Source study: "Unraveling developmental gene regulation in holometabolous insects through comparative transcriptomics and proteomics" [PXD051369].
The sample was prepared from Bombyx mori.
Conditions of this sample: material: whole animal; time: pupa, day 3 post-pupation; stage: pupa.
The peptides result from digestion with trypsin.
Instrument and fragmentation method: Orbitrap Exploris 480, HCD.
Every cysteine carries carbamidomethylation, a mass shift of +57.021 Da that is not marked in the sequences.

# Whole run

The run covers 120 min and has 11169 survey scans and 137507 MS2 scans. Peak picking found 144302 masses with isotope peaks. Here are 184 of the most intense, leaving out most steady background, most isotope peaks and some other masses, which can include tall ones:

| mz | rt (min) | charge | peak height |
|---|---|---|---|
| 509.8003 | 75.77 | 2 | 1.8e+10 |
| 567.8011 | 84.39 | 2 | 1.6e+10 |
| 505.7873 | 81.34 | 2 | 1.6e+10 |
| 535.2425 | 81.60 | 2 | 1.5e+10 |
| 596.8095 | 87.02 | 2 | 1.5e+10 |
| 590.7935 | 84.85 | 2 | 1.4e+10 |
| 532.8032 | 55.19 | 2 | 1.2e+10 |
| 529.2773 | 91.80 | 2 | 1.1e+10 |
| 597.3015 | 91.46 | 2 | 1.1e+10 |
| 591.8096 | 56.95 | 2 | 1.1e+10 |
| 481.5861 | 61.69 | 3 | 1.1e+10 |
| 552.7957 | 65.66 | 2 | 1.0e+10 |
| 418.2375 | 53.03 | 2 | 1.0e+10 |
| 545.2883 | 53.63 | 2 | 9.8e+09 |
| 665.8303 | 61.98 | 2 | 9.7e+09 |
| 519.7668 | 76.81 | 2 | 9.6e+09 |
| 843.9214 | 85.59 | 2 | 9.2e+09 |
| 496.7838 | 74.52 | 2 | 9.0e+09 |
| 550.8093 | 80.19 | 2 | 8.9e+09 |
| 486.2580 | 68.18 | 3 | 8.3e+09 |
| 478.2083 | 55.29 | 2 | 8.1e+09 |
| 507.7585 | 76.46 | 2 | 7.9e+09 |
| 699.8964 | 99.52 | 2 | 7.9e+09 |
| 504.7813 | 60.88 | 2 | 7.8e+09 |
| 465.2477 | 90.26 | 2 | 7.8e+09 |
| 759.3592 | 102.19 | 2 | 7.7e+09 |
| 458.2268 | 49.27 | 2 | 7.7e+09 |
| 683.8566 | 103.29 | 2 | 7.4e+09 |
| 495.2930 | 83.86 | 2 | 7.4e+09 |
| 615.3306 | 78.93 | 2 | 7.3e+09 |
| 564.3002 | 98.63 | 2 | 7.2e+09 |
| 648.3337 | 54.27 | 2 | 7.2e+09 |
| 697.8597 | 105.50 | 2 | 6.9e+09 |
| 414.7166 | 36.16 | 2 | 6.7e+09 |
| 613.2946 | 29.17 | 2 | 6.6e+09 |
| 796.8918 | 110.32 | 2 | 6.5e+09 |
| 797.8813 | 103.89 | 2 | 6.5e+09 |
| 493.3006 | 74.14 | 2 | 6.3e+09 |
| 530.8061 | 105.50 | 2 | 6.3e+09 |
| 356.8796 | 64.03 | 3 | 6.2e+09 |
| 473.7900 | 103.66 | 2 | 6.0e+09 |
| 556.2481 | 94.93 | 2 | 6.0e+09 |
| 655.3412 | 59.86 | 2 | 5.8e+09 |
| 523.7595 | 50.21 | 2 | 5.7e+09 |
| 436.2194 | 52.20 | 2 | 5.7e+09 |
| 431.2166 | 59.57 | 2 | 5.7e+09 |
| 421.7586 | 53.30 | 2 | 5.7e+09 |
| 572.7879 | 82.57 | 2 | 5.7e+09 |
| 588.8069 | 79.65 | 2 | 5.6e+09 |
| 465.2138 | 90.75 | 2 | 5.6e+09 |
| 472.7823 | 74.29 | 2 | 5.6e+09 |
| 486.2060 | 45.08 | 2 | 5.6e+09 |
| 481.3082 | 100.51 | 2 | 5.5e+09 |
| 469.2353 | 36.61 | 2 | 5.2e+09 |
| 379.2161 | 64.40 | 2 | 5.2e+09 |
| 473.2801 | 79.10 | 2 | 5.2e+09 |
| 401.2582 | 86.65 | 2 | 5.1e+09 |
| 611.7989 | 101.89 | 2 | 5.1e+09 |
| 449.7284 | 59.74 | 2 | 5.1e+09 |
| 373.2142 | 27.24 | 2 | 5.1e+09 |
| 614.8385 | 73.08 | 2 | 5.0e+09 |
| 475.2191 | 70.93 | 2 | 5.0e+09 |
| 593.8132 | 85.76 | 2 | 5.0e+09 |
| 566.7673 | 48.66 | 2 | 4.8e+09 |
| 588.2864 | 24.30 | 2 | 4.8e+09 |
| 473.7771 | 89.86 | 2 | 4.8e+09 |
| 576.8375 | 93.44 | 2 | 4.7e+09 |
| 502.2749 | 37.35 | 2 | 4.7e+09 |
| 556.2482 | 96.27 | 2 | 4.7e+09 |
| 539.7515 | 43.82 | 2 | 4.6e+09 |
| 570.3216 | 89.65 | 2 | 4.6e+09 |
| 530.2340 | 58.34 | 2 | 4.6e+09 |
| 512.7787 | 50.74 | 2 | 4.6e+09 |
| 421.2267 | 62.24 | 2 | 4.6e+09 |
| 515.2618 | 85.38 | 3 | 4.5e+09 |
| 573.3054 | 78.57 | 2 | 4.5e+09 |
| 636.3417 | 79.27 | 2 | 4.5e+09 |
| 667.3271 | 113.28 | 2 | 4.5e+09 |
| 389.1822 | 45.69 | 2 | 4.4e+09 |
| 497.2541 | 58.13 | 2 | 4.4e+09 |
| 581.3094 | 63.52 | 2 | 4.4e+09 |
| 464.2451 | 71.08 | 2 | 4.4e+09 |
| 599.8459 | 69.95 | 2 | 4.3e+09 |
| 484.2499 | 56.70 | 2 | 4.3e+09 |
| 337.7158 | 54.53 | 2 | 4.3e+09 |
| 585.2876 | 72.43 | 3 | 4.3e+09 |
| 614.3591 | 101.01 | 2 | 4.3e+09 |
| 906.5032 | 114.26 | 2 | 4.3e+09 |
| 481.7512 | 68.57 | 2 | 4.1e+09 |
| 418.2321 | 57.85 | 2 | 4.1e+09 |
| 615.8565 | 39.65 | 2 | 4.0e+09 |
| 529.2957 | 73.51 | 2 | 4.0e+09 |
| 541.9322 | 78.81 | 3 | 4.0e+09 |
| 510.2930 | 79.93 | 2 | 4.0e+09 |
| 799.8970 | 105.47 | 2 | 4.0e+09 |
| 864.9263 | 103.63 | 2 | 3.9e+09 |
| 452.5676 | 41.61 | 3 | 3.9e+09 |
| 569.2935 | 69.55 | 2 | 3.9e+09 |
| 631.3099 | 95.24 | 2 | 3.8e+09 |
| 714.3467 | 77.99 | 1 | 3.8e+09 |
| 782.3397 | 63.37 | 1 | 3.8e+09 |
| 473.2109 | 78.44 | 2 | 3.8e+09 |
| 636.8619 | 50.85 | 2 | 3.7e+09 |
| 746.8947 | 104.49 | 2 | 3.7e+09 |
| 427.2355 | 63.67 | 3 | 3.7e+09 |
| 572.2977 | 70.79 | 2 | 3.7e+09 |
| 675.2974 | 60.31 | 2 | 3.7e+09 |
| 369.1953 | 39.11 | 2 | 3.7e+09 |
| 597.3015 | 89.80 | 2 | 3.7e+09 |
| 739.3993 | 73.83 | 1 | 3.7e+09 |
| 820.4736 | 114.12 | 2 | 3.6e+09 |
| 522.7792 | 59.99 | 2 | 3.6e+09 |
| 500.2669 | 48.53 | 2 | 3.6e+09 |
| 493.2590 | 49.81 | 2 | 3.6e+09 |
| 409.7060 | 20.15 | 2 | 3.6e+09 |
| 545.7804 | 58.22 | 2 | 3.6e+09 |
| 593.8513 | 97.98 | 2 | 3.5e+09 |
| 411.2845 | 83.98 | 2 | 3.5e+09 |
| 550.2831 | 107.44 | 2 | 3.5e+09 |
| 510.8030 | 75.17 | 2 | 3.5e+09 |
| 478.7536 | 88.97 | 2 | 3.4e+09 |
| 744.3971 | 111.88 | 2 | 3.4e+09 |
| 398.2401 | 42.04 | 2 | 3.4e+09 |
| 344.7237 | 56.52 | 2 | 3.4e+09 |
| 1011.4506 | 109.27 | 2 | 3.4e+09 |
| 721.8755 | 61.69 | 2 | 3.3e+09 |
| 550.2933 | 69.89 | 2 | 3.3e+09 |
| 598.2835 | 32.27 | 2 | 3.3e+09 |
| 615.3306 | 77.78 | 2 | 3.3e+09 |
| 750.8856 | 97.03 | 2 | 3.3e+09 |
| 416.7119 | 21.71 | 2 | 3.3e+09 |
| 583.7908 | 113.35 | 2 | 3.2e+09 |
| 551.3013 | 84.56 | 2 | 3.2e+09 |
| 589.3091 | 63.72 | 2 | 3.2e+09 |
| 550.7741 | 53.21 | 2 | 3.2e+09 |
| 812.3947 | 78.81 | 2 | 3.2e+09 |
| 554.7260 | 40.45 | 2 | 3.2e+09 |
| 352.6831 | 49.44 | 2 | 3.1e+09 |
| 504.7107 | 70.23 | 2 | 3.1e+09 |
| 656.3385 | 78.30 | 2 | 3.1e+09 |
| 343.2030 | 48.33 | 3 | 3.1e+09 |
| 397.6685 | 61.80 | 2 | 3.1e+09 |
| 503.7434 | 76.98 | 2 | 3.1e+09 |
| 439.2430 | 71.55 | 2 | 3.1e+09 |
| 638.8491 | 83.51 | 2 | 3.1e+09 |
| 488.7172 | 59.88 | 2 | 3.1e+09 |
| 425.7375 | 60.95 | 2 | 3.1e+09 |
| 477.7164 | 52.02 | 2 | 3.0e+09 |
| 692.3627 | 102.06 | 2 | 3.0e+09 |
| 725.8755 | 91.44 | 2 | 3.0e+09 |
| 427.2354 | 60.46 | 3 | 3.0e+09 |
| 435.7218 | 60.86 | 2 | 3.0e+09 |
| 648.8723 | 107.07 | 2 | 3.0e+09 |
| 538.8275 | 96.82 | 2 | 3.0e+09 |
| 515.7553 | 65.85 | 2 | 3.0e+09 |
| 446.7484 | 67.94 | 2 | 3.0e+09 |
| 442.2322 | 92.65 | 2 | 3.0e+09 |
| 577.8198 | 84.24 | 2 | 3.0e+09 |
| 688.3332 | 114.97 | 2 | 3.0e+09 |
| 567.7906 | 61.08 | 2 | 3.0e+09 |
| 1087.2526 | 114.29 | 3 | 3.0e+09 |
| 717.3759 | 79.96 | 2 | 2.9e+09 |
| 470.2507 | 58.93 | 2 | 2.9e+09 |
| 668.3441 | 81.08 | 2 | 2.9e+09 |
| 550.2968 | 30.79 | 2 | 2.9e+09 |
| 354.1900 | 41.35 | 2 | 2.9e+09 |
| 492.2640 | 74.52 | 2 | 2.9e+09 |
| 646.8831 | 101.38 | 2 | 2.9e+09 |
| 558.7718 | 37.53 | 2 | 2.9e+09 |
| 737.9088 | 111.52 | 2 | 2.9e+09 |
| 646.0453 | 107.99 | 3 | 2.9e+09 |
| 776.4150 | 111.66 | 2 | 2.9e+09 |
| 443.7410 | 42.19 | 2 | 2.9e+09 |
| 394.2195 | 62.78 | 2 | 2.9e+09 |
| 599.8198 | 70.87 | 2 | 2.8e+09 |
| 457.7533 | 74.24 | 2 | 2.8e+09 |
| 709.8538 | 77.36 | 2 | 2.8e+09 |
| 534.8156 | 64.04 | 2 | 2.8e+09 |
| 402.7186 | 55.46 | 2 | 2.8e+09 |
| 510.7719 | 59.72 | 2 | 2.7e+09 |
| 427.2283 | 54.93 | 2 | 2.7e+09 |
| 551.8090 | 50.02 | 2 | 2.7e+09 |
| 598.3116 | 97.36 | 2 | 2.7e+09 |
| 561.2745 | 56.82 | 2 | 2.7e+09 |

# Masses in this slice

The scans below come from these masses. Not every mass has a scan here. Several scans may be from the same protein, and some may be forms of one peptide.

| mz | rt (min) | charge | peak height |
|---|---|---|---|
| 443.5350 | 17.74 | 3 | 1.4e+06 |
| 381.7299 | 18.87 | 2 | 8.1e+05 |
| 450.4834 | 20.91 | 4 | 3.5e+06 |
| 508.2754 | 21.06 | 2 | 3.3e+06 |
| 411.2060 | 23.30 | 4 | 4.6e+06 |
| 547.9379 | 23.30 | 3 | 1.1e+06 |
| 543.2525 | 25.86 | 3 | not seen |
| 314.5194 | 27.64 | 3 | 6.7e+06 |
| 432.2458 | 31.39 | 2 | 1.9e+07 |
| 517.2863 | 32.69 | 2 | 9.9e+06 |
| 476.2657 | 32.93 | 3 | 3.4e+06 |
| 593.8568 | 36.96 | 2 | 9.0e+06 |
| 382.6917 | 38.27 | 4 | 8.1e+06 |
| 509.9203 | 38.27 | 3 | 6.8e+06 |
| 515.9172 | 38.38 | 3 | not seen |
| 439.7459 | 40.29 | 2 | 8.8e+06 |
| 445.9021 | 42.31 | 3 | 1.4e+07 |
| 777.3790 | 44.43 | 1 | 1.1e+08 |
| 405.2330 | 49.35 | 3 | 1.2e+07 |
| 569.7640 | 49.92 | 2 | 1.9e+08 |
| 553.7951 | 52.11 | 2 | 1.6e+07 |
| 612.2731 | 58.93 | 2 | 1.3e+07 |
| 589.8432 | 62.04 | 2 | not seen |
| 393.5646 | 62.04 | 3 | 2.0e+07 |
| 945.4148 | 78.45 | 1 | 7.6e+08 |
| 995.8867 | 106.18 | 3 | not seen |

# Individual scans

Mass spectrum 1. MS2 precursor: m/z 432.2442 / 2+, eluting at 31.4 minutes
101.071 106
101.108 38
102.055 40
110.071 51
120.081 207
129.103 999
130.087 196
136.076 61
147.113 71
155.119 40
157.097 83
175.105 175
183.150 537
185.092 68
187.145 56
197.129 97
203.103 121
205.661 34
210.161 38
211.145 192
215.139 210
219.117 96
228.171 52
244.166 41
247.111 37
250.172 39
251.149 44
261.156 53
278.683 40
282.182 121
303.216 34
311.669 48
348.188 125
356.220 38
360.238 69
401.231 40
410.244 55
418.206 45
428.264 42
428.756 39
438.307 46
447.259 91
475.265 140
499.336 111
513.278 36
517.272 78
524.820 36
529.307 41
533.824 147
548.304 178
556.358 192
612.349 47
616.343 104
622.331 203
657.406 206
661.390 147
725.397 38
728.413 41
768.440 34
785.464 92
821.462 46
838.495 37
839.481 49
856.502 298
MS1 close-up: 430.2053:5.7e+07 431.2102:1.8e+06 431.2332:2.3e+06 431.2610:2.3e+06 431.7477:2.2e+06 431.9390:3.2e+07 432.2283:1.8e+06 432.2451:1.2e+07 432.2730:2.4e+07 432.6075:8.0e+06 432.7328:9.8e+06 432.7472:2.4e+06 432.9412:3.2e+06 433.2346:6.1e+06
Peak assignments:
147.113 y1+ +K
261.156 y2+ +N
348.188 y3+ +S
447.259 y4+ +V
548.304 y5+ +T
661.390 y6+ +L
203.103 b2+ +TT
129.103 y1-H2O+
130.087 y1-NH3+
185.092 b2-H2O+
175.105 a2+
101.108 immonium K
Possible peptides:
- TTLTVSNK	99%
Source protein: Calponin-homology (CH) domain-containing protein (A0A8R2LWU6)
Looks chimeric with: KVPIAQTGPVRK/3 at m/z 431.94, with b2+ 228.171, y2+ 303.216, b4+ 438.307, y4+ 499.336, y5+ 556.358, y6+ 657.406, y7+ 785.464, y8+ 856.502

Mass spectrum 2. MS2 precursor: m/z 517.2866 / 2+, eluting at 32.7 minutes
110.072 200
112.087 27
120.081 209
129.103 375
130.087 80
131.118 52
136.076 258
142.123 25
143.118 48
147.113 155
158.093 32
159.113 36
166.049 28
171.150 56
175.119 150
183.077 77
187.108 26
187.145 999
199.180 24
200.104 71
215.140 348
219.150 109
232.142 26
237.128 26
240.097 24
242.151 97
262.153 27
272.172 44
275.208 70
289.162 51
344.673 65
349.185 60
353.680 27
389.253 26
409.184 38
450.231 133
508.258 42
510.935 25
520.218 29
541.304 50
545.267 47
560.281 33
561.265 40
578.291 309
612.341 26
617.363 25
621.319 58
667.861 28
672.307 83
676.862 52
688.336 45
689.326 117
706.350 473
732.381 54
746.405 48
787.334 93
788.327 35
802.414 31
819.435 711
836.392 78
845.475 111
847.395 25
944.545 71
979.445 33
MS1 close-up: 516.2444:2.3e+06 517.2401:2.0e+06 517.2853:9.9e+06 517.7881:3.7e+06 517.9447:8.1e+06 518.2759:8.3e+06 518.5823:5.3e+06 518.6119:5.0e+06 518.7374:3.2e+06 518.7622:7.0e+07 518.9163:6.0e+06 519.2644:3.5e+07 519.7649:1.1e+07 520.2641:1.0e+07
Peak assignments:
175.119 y1+ +R
262.153 y2+ +S
349.185 y3+ +S
450.231 y4+ +T
578.291 y5+ +Q
706.350 y6+ +Q
353.680 y6++
819.435 y7+ +I
215.140 b2+ +TI
158.093 y1-NH3+
560.281 y5-H2O+
561.265 y5-NH3+
688.336 y6-H2O+
689.326 y6-NH3+
344.673 y6-H2O++
802.414 y7-NH3+
187.145 a2+
242.151 internal IQ
112.087 immonium R-NH3
Possible peptides:
- TIIQQTSSR	99%
Source protein: Calponin-homology (CH) domain-containing protein (A0A8R2LWU6)
Looks chimeric with: AQEAAHVVEDQVKK/3 at m/z 517.94, with y1+ 147.113, b2+ 200.104, y2+ 275.208, y5+ 617.363, y6+ 746.405, y7+ 845.475, y8+ 944.545

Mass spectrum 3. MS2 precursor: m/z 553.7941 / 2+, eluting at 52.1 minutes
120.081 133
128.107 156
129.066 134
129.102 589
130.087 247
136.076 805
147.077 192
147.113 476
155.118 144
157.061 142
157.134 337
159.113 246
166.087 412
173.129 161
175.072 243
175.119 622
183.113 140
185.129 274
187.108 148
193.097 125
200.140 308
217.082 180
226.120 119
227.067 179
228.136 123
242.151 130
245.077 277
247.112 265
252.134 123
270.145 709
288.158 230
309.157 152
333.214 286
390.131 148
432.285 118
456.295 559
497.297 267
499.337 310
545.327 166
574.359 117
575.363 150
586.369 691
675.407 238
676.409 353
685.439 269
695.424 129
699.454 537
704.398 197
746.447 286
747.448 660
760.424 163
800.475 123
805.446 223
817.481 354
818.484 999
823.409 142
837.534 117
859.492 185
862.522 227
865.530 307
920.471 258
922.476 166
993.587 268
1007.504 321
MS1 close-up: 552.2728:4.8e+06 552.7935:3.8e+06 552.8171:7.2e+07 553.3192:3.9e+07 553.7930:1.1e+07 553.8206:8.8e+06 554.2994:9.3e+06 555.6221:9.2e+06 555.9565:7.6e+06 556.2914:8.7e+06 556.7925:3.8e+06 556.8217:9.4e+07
Peak assignments:
175.119 y1+ +R
704.398 y6+
805.446 y7+ +T
920.471 y8+ +D
1007.504 y9+ +S
187.108 b2+ +VS
159.113 a2+
Possible peptides:
- VSDTSLDITR	70%
- another sequence or form	30%
Source protein: Calponin-homology (CH) domain-containing protein (A0A8R2LWU6), if the peptide is right

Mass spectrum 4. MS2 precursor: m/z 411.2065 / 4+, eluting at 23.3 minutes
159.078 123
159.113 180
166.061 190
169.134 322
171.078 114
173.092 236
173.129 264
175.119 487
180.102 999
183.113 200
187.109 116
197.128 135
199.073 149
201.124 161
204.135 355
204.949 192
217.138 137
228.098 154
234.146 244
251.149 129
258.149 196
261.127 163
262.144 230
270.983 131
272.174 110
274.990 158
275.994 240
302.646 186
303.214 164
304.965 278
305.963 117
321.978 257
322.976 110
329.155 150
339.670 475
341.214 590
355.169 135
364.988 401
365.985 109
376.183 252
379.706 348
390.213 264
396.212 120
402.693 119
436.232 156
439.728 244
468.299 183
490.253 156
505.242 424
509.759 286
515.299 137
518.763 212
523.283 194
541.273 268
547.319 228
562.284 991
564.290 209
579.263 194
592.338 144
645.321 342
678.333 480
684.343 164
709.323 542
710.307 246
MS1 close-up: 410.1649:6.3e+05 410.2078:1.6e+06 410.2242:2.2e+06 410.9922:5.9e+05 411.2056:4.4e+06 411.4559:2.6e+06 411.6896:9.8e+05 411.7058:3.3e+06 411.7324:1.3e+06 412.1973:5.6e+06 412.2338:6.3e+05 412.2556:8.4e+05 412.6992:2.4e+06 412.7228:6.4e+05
Peak assignments:
204.135 y2+ +GK
541.273 y5+ +EAH
678.333 y6+ +H
339.670 y6++
396.212 y7++ +I
439.728 y8++ +S
490.253 y9++ +T
518.763 y10++ +G
390.213 b4+
505.242 b5+ +D
187.109 y2-NH3+
509.759 y10-H2O++
Possible peptides:
- KFGGDTGTSIHEAHGK	99%
Source protein: Calponin-homology (CH) domain-containing protein (A0A8R2LWU6)

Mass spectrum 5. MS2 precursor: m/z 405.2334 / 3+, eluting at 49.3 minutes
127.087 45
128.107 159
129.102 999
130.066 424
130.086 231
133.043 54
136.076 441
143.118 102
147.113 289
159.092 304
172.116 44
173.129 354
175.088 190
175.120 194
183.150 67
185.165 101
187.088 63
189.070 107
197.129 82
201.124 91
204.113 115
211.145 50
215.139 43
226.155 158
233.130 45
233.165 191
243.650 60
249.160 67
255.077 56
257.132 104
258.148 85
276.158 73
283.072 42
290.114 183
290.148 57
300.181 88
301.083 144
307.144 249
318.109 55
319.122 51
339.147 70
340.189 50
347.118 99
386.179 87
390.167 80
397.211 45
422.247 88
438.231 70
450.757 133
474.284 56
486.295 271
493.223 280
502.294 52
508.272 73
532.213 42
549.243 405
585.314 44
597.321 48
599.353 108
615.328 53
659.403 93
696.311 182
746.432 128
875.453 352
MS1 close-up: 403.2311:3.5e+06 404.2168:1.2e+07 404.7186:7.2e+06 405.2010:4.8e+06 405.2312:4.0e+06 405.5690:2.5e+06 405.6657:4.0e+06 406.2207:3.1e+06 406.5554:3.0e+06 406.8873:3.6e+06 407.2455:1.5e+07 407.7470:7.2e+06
Peak assignments:
147.113 y1+ +K
276.158 y2+ +E
486.295 y4+ +PI
243.650 y4++
875.453 y7+ +PYE
438.231 y7++
211.145 b2+ +LP
599.353 b5+ +KPY
300.181 b5++
129.102 y1-H2O+
130.086 y1-NH3+
258.148 y2-H2O+
130.066 y2-NH3++
597.321 y5-H2O+
183.150 a2+
340.189 internal EPI
390.167 internal PYE
136.076 immonium Y
Possible peptides:
- LPKPYEPIEK	99%
Source protein: Calponin-homology (CH) domain-containing protein (A0A8R2LWU6)

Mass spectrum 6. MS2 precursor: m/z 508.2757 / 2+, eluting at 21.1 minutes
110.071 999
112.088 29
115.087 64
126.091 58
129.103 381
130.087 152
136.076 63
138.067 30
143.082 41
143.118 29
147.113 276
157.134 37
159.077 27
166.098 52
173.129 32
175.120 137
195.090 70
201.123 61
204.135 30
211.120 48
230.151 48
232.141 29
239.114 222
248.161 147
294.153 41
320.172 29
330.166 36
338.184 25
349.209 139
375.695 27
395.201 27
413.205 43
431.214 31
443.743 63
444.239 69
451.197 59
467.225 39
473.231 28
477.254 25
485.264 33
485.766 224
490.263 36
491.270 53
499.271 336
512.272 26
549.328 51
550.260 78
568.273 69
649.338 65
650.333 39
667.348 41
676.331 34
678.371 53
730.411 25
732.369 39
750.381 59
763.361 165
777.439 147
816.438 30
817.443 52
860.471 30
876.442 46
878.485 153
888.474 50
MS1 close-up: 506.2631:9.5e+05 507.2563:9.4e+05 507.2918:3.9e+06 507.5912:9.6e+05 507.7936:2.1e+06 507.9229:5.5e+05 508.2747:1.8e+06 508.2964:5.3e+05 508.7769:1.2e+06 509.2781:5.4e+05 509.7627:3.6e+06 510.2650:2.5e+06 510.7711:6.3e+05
Peak assignments:
147.113 y1+ +K
248.161 y2+ +T
349.209 y3+ +T
549.328 y5+ +TV
678.371 y6+ +E
777.439 y7+ +V
878.485 y8+ +T
239.114 b2+ +HT
338.184 b3+ +V
467.225 b4+ +E
568.273 b5+ +T
667.348 b6+ +V
129.103 y1-H2O+
130.087 y1-NH3+
230.151 y2-H2O+
860.471 y8-H2O+
320.172 b3-H2O+
550.260 b5-H2O+
649.338 b6-H2O+
750.381 b7-H2O+
375.695 b7-H2O++
211.120 a2+
499.271 precursor-H2O++
173.129 internal TV-CO
201.123 internal TV
330.166 internal TVE
431.214 internal TVET
110.071 immonium H
Possible peptides:
- HTVETVTTK	99%
Source protein: Calponin-homology (CH) domain-containing protein (A0A8R2LWU6)

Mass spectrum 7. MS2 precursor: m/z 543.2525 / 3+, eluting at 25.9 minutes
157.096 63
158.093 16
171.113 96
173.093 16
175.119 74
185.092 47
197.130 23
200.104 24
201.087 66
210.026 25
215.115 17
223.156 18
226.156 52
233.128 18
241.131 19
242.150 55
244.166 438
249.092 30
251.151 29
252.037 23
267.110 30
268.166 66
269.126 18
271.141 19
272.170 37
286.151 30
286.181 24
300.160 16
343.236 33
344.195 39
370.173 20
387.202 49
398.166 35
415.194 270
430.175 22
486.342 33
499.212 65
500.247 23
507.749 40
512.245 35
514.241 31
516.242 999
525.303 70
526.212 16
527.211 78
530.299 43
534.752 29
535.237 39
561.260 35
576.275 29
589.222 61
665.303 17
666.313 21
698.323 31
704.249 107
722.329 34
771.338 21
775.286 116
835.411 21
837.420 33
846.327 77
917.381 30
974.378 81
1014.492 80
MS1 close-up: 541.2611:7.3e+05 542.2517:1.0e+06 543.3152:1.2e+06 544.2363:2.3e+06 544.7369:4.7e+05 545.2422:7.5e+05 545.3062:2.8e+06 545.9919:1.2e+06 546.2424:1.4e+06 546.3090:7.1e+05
Peak assignments:
244.166 y2+ +PK
344.195 y6++
1014.492 y9+ +PDD
507.749 y9++
576.275 y10++ +H
722.329 y12++ +YE
514.241 y13+++ +P
185.092 b2+ +SP
226.156 y2-H2O+
157.096 a2+
Possible peptides:
- SPYEHPDDDRATPK	90%
Source protein: Calponin-homology (CH) domain-containing protein (A0A8R2LWU6)

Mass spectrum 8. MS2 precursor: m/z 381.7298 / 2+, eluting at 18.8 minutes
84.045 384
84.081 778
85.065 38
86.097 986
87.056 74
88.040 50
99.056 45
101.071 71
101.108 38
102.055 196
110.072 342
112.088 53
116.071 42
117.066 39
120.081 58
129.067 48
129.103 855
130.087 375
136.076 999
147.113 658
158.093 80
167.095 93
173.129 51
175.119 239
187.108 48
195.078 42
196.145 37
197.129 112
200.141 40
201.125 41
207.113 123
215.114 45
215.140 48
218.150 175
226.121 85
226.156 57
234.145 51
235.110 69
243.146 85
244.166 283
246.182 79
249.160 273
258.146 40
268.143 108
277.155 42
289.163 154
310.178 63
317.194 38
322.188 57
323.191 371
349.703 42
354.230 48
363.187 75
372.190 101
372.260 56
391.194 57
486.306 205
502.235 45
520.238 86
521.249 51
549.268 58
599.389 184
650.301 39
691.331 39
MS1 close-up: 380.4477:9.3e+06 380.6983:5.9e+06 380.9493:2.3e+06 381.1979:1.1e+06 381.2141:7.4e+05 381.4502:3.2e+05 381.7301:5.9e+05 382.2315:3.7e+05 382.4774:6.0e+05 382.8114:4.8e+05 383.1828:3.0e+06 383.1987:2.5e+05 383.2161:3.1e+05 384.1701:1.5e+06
Peak assignments: -
Possible peptides: no confident match

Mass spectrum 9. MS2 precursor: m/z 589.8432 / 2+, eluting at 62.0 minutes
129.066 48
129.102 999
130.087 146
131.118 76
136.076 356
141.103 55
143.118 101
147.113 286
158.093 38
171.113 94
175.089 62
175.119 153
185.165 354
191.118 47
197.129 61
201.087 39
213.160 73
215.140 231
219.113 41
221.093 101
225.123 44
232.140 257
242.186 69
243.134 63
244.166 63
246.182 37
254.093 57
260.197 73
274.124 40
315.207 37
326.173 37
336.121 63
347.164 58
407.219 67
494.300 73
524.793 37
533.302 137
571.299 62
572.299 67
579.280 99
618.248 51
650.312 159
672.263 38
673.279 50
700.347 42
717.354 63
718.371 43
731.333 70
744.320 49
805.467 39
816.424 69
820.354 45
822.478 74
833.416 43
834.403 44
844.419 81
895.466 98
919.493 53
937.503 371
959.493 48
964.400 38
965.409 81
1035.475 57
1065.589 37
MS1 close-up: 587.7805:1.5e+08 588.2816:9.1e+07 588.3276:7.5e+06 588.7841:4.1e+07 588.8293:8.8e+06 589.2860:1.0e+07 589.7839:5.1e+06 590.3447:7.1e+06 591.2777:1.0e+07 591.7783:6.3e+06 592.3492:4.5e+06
Peak assignments:
147.113 y1+ +K
260.197 y2+ +L
494.300 y4+ +SF
822.478 y7+ +TNI
937.503 y8+ +D
1065.589 y9+ +K
533.302 y9++
242.186 b2+ +LK
572.299 b5+ +DTN
919.493 b8+ +ISF
129.102 y1-H2O+
130.087 y1-NH3+
524.793 y9-NH3++
Possible peptides:
- LKDTNISFLK	99%
Source protein: Calponin-homology (CH) domain-containing protein (A0A8R2LWU6)

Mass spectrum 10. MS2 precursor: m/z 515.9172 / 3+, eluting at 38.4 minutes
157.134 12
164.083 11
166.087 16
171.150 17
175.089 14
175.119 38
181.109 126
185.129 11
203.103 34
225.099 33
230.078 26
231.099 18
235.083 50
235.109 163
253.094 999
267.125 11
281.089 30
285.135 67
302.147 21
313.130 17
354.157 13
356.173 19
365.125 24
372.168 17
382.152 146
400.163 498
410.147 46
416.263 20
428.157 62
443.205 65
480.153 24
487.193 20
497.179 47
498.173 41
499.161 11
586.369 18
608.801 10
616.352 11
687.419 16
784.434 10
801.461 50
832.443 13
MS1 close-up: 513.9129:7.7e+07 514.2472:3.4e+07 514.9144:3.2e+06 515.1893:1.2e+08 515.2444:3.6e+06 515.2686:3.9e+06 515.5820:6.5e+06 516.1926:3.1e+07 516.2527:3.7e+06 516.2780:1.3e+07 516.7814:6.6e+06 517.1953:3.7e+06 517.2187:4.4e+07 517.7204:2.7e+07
Peak assignments:
175.119 y1+ +R
416.263 y4+ +GLA
608.801 y12++
230.078 b2+ +DN
Possible peptides:
- DNVSSDSTSHVGLAR as its M+1 isotope	45%
- another sequence or form	55%
Source protein: Calponin-homology (CH) domain-containing protein (A0A8R2LWU6), if the peptide is right

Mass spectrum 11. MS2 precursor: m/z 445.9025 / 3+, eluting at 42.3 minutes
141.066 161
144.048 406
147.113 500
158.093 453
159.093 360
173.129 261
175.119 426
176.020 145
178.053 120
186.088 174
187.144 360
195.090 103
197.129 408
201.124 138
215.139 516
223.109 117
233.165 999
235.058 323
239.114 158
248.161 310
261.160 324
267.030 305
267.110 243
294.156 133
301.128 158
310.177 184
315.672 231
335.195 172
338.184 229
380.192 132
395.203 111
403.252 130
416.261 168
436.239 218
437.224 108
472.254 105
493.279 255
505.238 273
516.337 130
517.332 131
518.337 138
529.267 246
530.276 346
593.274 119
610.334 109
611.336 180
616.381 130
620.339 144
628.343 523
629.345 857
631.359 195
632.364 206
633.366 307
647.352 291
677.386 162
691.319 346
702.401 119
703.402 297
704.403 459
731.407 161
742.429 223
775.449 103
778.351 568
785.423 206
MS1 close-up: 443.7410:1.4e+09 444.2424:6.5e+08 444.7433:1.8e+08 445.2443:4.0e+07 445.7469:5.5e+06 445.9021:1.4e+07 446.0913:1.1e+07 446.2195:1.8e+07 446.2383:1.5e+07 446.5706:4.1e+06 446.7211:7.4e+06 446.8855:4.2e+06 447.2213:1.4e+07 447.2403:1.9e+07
Peak assignments:
147.113 y1+ +K
248.161 y2+ +T
593.274 y5+ +TED
267.110 b2+ +HE
380.192 b3+ +I
493.279 b4+ +I
315.672 b5++ +H
239.114 a2+
Possible peptides:
- HEIIHLTEDTK	90%
Source protein: Calponin-homology (CH) domain-containing protein (A0A8R2LWU6)

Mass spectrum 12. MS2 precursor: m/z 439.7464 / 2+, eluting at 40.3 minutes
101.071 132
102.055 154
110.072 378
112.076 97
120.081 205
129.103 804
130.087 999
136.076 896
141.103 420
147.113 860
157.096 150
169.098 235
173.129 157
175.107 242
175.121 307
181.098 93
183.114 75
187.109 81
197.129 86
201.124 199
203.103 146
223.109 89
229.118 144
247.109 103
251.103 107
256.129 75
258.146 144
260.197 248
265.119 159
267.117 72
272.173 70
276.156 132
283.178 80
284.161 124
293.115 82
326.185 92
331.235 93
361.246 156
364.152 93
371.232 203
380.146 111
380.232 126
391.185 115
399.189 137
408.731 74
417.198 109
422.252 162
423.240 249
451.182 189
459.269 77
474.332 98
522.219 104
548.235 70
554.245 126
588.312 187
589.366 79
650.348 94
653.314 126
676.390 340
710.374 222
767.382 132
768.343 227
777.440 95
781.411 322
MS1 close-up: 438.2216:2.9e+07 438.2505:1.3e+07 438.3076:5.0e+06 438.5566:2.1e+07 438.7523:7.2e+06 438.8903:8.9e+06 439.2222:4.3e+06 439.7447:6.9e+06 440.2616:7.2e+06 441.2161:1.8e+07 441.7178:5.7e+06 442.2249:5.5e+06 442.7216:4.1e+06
Peak assignments:
147.113 y1+ +K
260.197 y2+ +L
361.246 y3+ +T
474.332 y4+ +I
676.390 y6+ +SD
777.440 y7+ +T
203.103 b2+ +TT
129.103 y1-H2O+
130.087 y1-NH3+
175.107 a2+
417.198 internal TSDI
Possible peptides:
- TTSDITLK	99%
Source protein: Calponin-homology (CH) domain-containing protein (A0A8R2LWU6)

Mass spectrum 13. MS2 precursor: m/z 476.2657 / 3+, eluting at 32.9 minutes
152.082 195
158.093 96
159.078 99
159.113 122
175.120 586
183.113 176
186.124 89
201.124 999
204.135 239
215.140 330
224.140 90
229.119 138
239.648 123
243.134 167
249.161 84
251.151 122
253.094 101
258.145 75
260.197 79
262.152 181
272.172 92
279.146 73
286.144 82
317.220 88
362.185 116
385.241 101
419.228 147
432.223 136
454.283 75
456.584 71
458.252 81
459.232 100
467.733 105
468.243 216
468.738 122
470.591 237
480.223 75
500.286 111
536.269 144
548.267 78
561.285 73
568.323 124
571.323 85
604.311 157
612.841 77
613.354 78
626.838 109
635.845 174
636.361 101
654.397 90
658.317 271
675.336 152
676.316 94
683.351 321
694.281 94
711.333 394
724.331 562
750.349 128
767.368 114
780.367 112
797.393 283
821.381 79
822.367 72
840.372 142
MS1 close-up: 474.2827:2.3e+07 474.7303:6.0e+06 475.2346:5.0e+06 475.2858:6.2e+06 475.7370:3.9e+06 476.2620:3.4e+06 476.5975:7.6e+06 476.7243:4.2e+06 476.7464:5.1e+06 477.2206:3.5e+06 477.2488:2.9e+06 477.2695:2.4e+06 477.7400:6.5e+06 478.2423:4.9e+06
Peak assignments:
175.120 y1+ +R
432.223 y3+ +QE
658.317 y5+ +PE
571.323 y9++
635.845 y10++ +E
500.286 b4+
385.241 b6++ +IR
626.838 b10++
158.093 y1-NH3+
797.393 y6-NH3+
470.591 precursor-NH3+++
Possible peptides:
- REITIRPEQER	99%
Source protein: Calponin-homology (CH) domain-containing protein (A0A8R2LWU6)

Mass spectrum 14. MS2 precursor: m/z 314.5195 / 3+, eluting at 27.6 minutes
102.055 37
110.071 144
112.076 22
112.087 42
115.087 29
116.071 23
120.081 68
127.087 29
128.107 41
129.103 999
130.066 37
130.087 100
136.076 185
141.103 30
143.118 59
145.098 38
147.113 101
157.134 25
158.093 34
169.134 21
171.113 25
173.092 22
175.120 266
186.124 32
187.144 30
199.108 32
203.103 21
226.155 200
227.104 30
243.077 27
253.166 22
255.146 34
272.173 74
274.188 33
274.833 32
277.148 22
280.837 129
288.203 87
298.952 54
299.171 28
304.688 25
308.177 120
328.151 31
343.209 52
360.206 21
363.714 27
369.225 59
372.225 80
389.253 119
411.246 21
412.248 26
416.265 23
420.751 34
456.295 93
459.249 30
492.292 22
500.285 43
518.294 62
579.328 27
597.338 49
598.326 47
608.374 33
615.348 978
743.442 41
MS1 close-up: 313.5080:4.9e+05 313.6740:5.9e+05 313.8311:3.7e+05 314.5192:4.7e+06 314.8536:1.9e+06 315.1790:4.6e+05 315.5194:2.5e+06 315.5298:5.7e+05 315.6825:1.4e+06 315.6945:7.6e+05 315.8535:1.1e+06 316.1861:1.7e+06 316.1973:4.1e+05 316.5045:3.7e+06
Peak assignments:
175.120 y1+ +R
288.203 y2+ +L
389.253 y3+ +T
518.294 y4+ +E
615.348 y5+ +P
308.177 y5++
743.442 y6+ +K
372.225 y6++
420.751 y7++ +P
280.837 y7+++
199.108 b2+ +TP
158.093 y1-NH3+
186.124 y3-H2O++
500.285 y4-H2O+
597.338 y5-H2O+
598.326 y5-NH3+
299.171 y5-H2O++
363.714 y6-NH3++
171.113 a2+
328.151 internal PET
102.055 immonium E
112.087 immonium R-NH3
Possible peptides:
- TPKPETLR	99%
Source protein: Calponin-homology (CH) domain-containing protein (A0A8R2LWU6)

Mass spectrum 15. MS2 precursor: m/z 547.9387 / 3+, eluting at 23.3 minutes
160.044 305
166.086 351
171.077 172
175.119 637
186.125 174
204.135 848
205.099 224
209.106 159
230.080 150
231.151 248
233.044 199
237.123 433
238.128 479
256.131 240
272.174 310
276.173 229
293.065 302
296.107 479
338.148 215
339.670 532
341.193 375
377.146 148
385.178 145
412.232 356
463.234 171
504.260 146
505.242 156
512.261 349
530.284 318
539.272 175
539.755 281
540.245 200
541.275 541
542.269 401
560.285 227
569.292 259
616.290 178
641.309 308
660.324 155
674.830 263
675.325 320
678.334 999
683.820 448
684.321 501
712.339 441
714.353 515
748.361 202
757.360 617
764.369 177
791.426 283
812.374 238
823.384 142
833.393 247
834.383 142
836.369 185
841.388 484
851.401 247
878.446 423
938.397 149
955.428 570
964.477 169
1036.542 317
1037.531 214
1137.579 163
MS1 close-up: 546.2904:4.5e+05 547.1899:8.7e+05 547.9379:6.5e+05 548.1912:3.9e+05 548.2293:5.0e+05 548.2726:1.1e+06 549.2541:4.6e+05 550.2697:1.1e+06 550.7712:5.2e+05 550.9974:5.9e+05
The same neutral mass as scan 4, at another charge and at about the same time. The peaks in common include that scan's b5+, y2+, y5+, y6+ and y6++.
Peak assignments:
204.135 y2+ +GK
341.193 y3+ +H
412.232 y4+ +A
541.275 y5+ +E
678.334 y6+ +H
339.670 y6++
791.426 y7+ +I
878.446 y8+ +S
1137.579 y11+ +TGT
569.292 y11++
683.820 y14++ +GGD
757.360 y15++ +F
276.173 b2+ +KF
505.242 b5+ +GGD
764.369 b8+ +TGT
851.401 b9+ +S
964.477 b10+ +I
748.361 b15++
186.125 y2-H2O+
660.324 y6-H2O+
560.285 y11-H2O++
833.393 b9-H2O+
542.269 precursor-NH3+++
205.099 internal FG
209.106 internal AH
230.080 internal GGD
338.148 internal HEA
377.146 internal FGGD
684.321 y14++ isotope
Possible peptides:
- KFGGDTGTSIHEAHGK	99%
Source protein: Calponin-homology (CH) domain-containing protein (A0A8R2LWU6)

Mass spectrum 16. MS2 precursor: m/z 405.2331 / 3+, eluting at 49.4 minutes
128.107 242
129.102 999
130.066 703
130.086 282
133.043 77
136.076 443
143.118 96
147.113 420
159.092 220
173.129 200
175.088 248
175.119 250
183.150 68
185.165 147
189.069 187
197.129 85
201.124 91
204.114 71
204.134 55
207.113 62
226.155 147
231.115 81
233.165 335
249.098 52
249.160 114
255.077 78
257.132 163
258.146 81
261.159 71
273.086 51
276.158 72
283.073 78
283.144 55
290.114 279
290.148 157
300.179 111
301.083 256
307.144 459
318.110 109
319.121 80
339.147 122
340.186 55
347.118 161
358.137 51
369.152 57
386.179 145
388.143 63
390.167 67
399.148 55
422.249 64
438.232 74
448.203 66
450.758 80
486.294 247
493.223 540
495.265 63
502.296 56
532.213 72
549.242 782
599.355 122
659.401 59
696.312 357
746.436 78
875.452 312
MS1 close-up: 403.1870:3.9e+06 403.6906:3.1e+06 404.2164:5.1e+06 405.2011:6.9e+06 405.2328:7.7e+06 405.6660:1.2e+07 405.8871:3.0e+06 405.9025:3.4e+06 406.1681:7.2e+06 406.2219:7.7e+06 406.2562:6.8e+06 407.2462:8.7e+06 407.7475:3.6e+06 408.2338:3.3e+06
The same precursor as scan 5 and at about the same time. Shared peaks include scan 5's b5+, b5++, y1+, y2+, y4+, y7+ and y7++.
Peak assignments:
147.113 y1+ +K
276.158 y2+ +E
486.294 y4+ +PI
875.452 y7+ +PYE
438.232 y7++
599.355 b5+
300.179 b5++
129.102 y1-H2O+
130.086 y1-NH3+
258.146 y2-H2O+
130.066 y2-NH3++
183.150 a2+
340.186 internal EPI
390.167 internal PYE
136.076 immonium Y
Possible peptides:
- LPKPYEPIEK	99%
Source protein: Calponin-homology (CH) domain-containing protein (A0A8R2LWU6)

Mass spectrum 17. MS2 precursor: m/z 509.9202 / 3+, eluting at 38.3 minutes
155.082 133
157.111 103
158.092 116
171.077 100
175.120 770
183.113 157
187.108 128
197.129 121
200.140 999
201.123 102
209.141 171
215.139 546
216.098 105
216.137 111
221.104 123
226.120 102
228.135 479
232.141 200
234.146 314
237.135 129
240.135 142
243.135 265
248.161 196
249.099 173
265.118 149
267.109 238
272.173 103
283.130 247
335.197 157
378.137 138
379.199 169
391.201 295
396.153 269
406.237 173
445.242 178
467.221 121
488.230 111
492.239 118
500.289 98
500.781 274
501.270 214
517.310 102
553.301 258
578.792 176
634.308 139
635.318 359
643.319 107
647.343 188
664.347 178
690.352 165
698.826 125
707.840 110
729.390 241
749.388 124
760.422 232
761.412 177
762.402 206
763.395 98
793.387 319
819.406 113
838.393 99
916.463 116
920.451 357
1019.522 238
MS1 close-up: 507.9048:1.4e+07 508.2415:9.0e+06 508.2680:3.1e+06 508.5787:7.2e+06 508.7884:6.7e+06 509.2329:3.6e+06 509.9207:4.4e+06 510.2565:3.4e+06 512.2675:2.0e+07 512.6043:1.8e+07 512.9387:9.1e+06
Peak assignments:
234.146 y2+ +SK
335.197 y3+ +T
406.237 y4+ +A
553.301 y5+ +F
690.352 y6+ +H
819.406 y7+ +E
920.451 y8+ +T
1019.522 y9+ +V
578.792 y10++ +H
643.319 y11++ +E
707.840 y12++ +E
243.135 b2+ +IE
838.393 b7+
488.230 b8++ +H
216.137 y2-H2O+
634.308 y11-H2O++
698.826 y12-H2O++
215.139 a2+
396.153 internal EEH
Possible peptides:
- IEEHVTEHFATSK	99%
Source protein: Calponin-homology (CH) domain-containing protein (A0A8R2LWU6)

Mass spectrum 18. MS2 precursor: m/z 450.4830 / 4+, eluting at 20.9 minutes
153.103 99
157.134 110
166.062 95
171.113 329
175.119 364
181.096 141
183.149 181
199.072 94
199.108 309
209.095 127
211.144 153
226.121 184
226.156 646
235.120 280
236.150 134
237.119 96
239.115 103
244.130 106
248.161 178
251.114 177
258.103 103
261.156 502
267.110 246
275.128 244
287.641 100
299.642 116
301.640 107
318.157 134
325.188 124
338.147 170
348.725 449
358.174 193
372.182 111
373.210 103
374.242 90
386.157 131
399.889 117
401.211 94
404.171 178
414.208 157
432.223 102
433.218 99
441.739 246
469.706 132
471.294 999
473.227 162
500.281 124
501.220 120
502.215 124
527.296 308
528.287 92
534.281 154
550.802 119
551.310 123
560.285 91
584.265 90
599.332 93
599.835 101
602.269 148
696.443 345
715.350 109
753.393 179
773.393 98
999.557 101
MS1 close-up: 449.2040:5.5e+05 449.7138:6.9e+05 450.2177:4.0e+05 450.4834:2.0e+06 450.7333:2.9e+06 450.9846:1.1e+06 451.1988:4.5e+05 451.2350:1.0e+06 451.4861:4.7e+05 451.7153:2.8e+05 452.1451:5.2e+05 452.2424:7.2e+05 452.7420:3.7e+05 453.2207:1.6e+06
Peak assignments:
261.156 y2+ +NK
374.242 y3+ +I
471.294 y4+ +P
236.150 y4++
696.443 y6+ +PK
348.725 y6++
999.557 y9+ +SSE
500.281 y9++
550.802 y10++ +T
599.332 y11++ +P
399.889 y11+++
534.281 y14+++ +HHE
199.108 b2+ +TP
473.227 b4+ +HH
237.119 b4++
602.269 b5+ +E
301.640 b5++
244.130 y2-NH3+
181.096 b2-H2O+
318.157 b3-H2O+
584.265 b5-H2O+
171.113 a2+
183.149 internal PI-CO
211.144 internal PI
226.156 internal PK
235.120 internal PH
239.115 internal HE-CO
267.110 internal HE
275.128 internal HH
325.188 internal PIN
372.182 internal PHH
386.157 internal HHE-H2O
404.171 internal HHE
501.220 internal PHHE
502.215 internal PTSSE
599.835 y11++ isotope
Possible peptides:
- TPHHEPTSSEPKPINK	99%
Source protein: Calponin-homology (CH) domain-containing protein (A0A8R2LWU6)

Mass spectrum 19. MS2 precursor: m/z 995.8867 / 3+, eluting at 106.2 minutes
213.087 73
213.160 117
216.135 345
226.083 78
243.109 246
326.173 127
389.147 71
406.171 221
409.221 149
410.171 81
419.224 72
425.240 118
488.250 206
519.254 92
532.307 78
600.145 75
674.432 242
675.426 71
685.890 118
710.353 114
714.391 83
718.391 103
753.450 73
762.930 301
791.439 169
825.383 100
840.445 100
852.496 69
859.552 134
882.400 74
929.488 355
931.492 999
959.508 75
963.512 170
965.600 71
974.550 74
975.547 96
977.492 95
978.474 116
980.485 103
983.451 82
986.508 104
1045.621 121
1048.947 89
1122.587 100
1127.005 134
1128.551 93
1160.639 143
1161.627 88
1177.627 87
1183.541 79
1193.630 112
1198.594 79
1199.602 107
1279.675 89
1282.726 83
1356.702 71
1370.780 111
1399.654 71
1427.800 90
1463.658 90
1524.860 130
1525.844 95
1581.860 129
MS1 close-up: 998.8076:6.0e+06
Peak assignments:
674.432 y6+
859.552 y8+ +GK
974.550 y9+ +D
1045.621 y10+ +A
1160.639 y11+ +D
1370.780 y13+ +PL
685.890 y13++
1427.800 y14+ +G
714.391 y14++
1524.860 y15+ +P
762.930 y15++
1581.860 y16+ +G
791.439 y16++
213.160 b2+ +VI
753.450 b7+
965.600 b9+ +VI
326.173 internal PLD
425.240 internal PLDV
975.547 y9+ isotope
Possible peptides:
- VISKPLDVITSSYGPGPLDADGKPLFGIK as its M+1 isotope	90%
Source protein: Calponin-homology (CH) domain-containing protein (A0A8R2LWU6)

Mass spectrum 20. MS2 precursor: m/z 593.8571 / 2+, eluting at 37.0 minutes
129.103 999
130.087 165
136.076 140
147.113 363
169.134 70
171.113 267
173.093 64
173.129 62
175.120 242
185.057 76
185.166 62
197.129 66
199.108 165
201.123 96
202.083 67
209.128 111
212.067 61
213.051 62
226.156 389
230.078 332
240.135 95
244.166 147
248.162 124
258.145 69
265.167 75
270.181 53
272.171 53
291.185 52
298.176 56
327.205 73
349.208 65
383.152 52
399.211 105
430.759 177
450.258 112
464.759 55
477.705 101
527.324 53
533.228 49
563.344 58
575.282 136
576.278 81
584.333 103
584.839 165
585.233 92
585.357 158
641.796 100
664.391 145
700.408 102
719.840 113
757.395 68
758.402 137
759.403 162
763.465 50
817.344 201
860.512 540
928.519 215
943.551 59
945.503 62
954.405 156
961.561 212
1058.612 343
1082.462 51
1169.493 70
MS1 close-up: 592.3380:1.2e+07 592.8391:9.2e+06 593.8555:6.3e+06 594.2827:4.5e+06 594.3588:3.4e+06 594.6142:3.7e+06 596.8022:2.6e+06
Peak assignments:
147.113 y1+ +K
248.162 y2+ +T
349.208 y3+ +T
450.258 y4+ +T
563.344 y5+ +I
664.391 y6+ +T
763.465 y7+ +V
860.512 y8+ +P
430.759 y8++
961.561 y9+ +T
1058.612 y10+ +P
226.156 b2+ +KP
327.205 b3+ +T
129.103 y1-H2O+
130.087 y1-NH3+
943.551 y9-H2O+
209.128 b2-NH3+
298.176 internal TPV
Possible peptides:
- KPTPVTITTTK	99%
Source protein: Calponin-homology (CH) domain-containing protein (A0A8R2LWU6)
Looks chimeric with: DNIGVISQHSESDSHR/3 at m/z 594.28, with y1+ 175.120, b2+ 230.078, y3+ 399.211, y7+ 817.344, y8+ 954.405, y9+ 1082.462, y10+ 1169.493

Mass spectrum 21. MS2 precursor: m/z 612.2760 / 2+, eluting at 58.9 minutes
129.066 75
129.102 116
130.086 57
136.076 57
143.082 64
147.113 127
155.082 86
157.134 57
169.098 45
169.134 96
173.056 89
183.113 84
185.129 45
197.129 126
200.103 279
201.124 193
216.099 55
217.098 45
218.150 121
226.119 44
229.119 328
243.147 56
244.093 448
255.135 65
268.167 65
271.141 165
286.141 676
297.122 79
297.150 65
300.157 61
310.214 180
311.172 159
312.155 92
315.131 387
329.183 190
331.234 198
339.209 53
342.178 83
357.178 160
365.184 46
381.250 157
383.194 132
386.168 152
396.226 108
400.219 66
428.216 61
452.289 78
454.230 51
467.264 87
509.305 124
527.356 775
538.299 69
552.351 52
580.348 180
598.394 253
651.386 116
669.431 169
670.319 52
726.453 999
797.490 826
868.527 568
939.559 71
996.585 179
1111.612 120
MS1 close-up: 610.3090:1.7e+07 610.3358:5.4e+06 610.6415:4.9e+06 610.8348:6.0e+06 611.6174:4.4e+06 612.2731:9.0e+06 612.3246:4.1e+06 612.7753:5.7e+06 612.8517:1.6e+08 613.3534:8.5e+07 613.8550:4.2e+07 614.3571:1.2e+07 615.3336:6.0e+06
Peak assignments:
147.113 y1+ +K
670.319 y6+
129.102 y1-H2O+
130.086 y1-NH3+
136.076 immonium Y
Possible peptides:
- FNEYASAYMK	60%
- another sequence or form	40%
Source protein: Calponin-homology (CH) domain-containing protein (A0A8R2LWU6), if the peptide is right
Looks chimeric with: LDGAAAGAAPVLAK/2 at m/z 612.85, with y2+ 218.150, b2+ 229.119, b3+ 286.141, y3+ 331.234, b4+ 357.178, b5+ 428.216, y5+ 527.356, y6+ 598.394, y7+ 669.431, y8+ 726.453, y9+ 797.490, y10+ 868.527, y11+ 939.559, y12+ 996.585, y13+ 1111.612

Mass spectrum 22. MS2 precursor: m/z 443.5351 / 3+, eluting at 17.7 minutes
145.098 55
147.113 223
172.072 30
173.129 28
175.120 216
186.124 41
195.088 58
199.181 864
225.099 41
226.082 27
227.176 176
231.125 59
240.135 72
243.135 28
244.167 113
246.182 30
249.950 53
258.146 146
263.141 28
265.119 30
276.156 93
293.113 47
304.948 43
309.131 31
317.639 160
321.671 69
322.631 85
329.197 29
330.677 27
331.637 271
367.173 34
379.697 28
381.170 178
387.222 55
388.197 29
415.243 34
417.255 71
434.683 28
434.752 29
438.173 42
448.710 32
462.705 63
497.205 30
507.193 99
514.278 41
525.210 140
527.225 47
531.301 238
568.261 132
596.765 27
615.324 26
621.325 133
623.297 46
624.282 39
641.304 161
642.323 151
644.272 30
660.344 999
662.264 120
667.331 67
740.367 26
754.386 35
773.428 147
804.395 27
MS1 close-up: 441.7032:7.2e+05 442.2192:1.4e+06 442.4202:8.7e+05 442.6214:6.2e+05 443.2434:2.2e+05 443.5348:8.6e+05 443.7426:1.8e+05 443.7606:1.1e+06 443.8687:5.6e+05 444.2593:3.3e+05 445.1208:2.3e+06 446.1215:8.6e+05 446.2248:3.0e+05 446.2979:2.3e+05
Peak assignments:
147.113 y1+ +K
276.156 y2+ +E
568.261 y4+ +YE
667.331 y5+ +V
804.395 y6+ +H
195.088 b2+ +HG
309.131 b3+ +N
438.173 b4+ +E
525.210 b5+ +S
662.264 b6+ +H
331.637 b6++
381.170 b7++ +V
462.705 b8++ +Y
527.225 b9++ +E
258.146 y2-H2O+
507.193 b5-H2O+
322.631 b6-H2O++
Possible peptides:
- HGNESHVYEEK	99%
Source protein: Calponin-homology (CH) domain-containing protein (A0A8R2LWU6)

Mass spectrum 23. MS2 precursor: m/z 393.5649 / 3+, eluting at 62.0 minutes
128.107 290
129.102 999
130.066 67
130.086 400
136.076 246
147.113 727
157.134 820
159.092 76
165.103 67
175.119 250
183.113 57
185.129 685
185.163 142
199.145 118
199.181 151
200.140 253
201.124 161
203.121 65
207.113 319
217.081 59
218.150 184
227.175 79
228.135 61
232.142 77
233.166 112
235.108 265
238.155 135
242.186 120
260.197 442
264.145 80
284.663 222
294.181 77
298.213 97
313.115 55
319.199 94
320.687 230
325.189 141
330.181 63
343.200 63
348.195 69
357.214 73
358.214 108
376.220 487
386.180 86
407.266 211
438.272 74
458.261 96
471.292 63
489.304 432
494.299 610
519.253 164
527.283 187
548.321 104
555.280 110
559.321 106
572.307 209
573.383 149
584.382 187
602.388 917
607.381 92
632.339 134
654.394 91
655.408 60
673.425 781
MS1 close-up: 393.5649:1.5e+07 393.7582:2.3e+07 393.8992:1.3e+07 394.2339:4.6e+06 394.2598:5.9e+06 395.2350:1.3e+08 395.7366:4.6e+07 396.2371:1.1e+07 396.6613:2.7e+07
Same neutral mass as scan 9, at another charge and at about the same time. Recurring here: scan 9's b2+, b5+, y1+, y2+ and y4+.
Peak assignments:
147.113 y1+ +K
260.197 y2+ +L
407.266 y3+ +F
494.299 y4+ +S
607.381 y5+ +I
242.186 b2+ +LK
357.214 b3+ +D
458.261 b4+ +T
572.307 b5+ +N
343.200 b6++ +I
129.102 y1-H2O+
130.086 y1-NH3+
555.280 b5-NH3+
330.181 internal ISF-H2O
348.195 internal ISF
Possible peptides:
- LKDTNISFLK	99%
Source protein: Calponin-homology (CH) domain-containing protein (A0A8R2LWU6)
Looks chimeric with: LALLGTAK/2 at m/z 393.76, with b2+ 185.129, y2+ 218.150, b3+ 298.213, y3+ 319.199, y4+ 376.220, y5+ 489.304, y6+ 602.388, y7+ 673.425

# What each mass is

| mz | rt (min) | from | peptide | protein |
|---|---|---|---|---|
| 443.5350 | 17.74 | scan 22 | HGNESHVYEEK | Calponin-homology (CH) domain-containing protein (A0A8R2LWU6) |
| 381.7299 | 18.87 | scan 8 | unknown | - |
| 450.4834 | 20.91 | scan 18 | TPHHEPTSSEPKPINK | Calponin-homology (CH) domain-containing protein (A0A8R2LWU6) |
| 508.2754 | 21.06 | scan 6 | HTVETVTTK | Calponin-homology (CH) domain-containing protein (A0A8R2LWU6) |
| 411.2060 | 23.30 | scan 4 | KFGGDTGTSIHEAHGK | Calponin-homology (CH) domain-containing protein (A0A8R2LWU6) |
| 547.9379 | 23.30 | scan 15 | KFGGDTGTSIHEAHGK | Calponin-homology (CH) domain-containing protein (A0A8R2LWU6) |
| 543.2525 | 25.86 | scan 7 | SPYEHPDDDRATPK | Calponin-homology (CH) domain-containing protein (A0A8R2LWU6) |
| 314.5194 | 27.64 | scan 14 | TPKPETLR | Calponin-homology (CH) domain-containing protein (A0A8R2LWU6) |
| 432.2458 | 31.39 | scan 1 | TTLTVSNK | Calponin-homology (CH) domain-containing protein (A0A8R2LWU6) |
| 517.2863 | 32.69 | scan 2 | TIIQQTSSR | Calponin-homology (CH) domain-containing protein (A0A8R2LWU6) |
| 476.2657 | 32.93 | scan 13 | REITIRPEQER | Calponin-homology (CH) domain-containing protein (A0A8R2LWU6) |
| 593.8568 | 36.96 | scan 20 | KPTPVTITTTK | Calponin-homology (CH) domain-containing protein (A0A8R2LWU6) |
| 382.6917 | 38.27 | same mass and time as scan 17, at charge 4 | IEEHVTEHFATSK | Calponin-homology (CH) domain-containing protein (A0A8R2LWU6) |
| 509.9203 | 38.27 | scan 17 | IEEHVTEHFATSK | Calponin-homology (CH) domain-containing protein (A0A8R2LWU6) |
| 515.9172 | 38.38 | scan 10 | DNVSSDSTSHVGLAR as its M+1 isotope (only a guess) | Calponin-homology (CH) domain-containing protein (A0A8R2LWU6), if the peptide is right |
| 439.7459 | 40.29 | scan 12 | TTSDITLK | Calponin-homology (CH) domain-containing protein (A0A8R2LWU6) |
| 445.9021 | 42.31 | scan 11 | HEIIHLTEDTK | Calponin-homology (CH) domain-containing protein (A0A8R2LWU6) |
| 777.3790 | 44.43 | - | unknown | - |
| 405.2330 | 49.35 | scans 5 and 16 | LPKPYEPIEK | Calponin-homology (CH) domain-containing protein (A0A8R2LWU6) |
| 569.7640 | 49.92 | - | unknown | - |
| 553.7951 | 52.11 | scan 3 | VSDTSLDITR (uncertain) | Calponin-homology (CH) domain-containing protein (A0A8R2LWU6), if the peptide is right |
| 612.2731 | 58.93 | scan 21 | FNEYASAYMK (uncertain) | Calponin-homology (CH) domain-containing protein (A0A8R2LWU6), if the peptide is right |
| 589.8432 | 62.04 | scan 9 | LKDTNISFLK | Calponin-homology (CH) domain-containing protein (A0A8R2LWU6) |
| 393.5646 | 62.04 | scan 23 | LKDTNISFLK | Calponin-homology (CH) domain-containing protein (A0A8R2LWU6) |
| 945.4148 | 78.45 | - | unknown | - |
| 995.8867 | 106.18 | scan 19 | VISKPLDVITSSYGPGPLDADGKPLFGIK as its M+1 isotope | Calponin-homology (CH) domain-containing protein (A0A8R2LWU6) |

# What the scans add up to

- Scans 1, 2, 4, 5, 6, 7, 9, 11, 12, 13, 14, 15, 16, 17, 18, 19, 20, 22 and 23: 16 peptides of Calponin-homology (CH) domain-containing protein (A0A8R2LWU6). These scans cover residues 1456-1466, 1498-1507, 1752-1762, 1903-1916, 2005-2020, 2044-2054, 2360-2370, 2439-2446, 2601-2610, 2868-2875, 2932-2940, 3068-3075, 3200-3221, 3329-3357 and 3426-3441 of its 3969 residues. Scans 3, 10 and 21 may belong here too.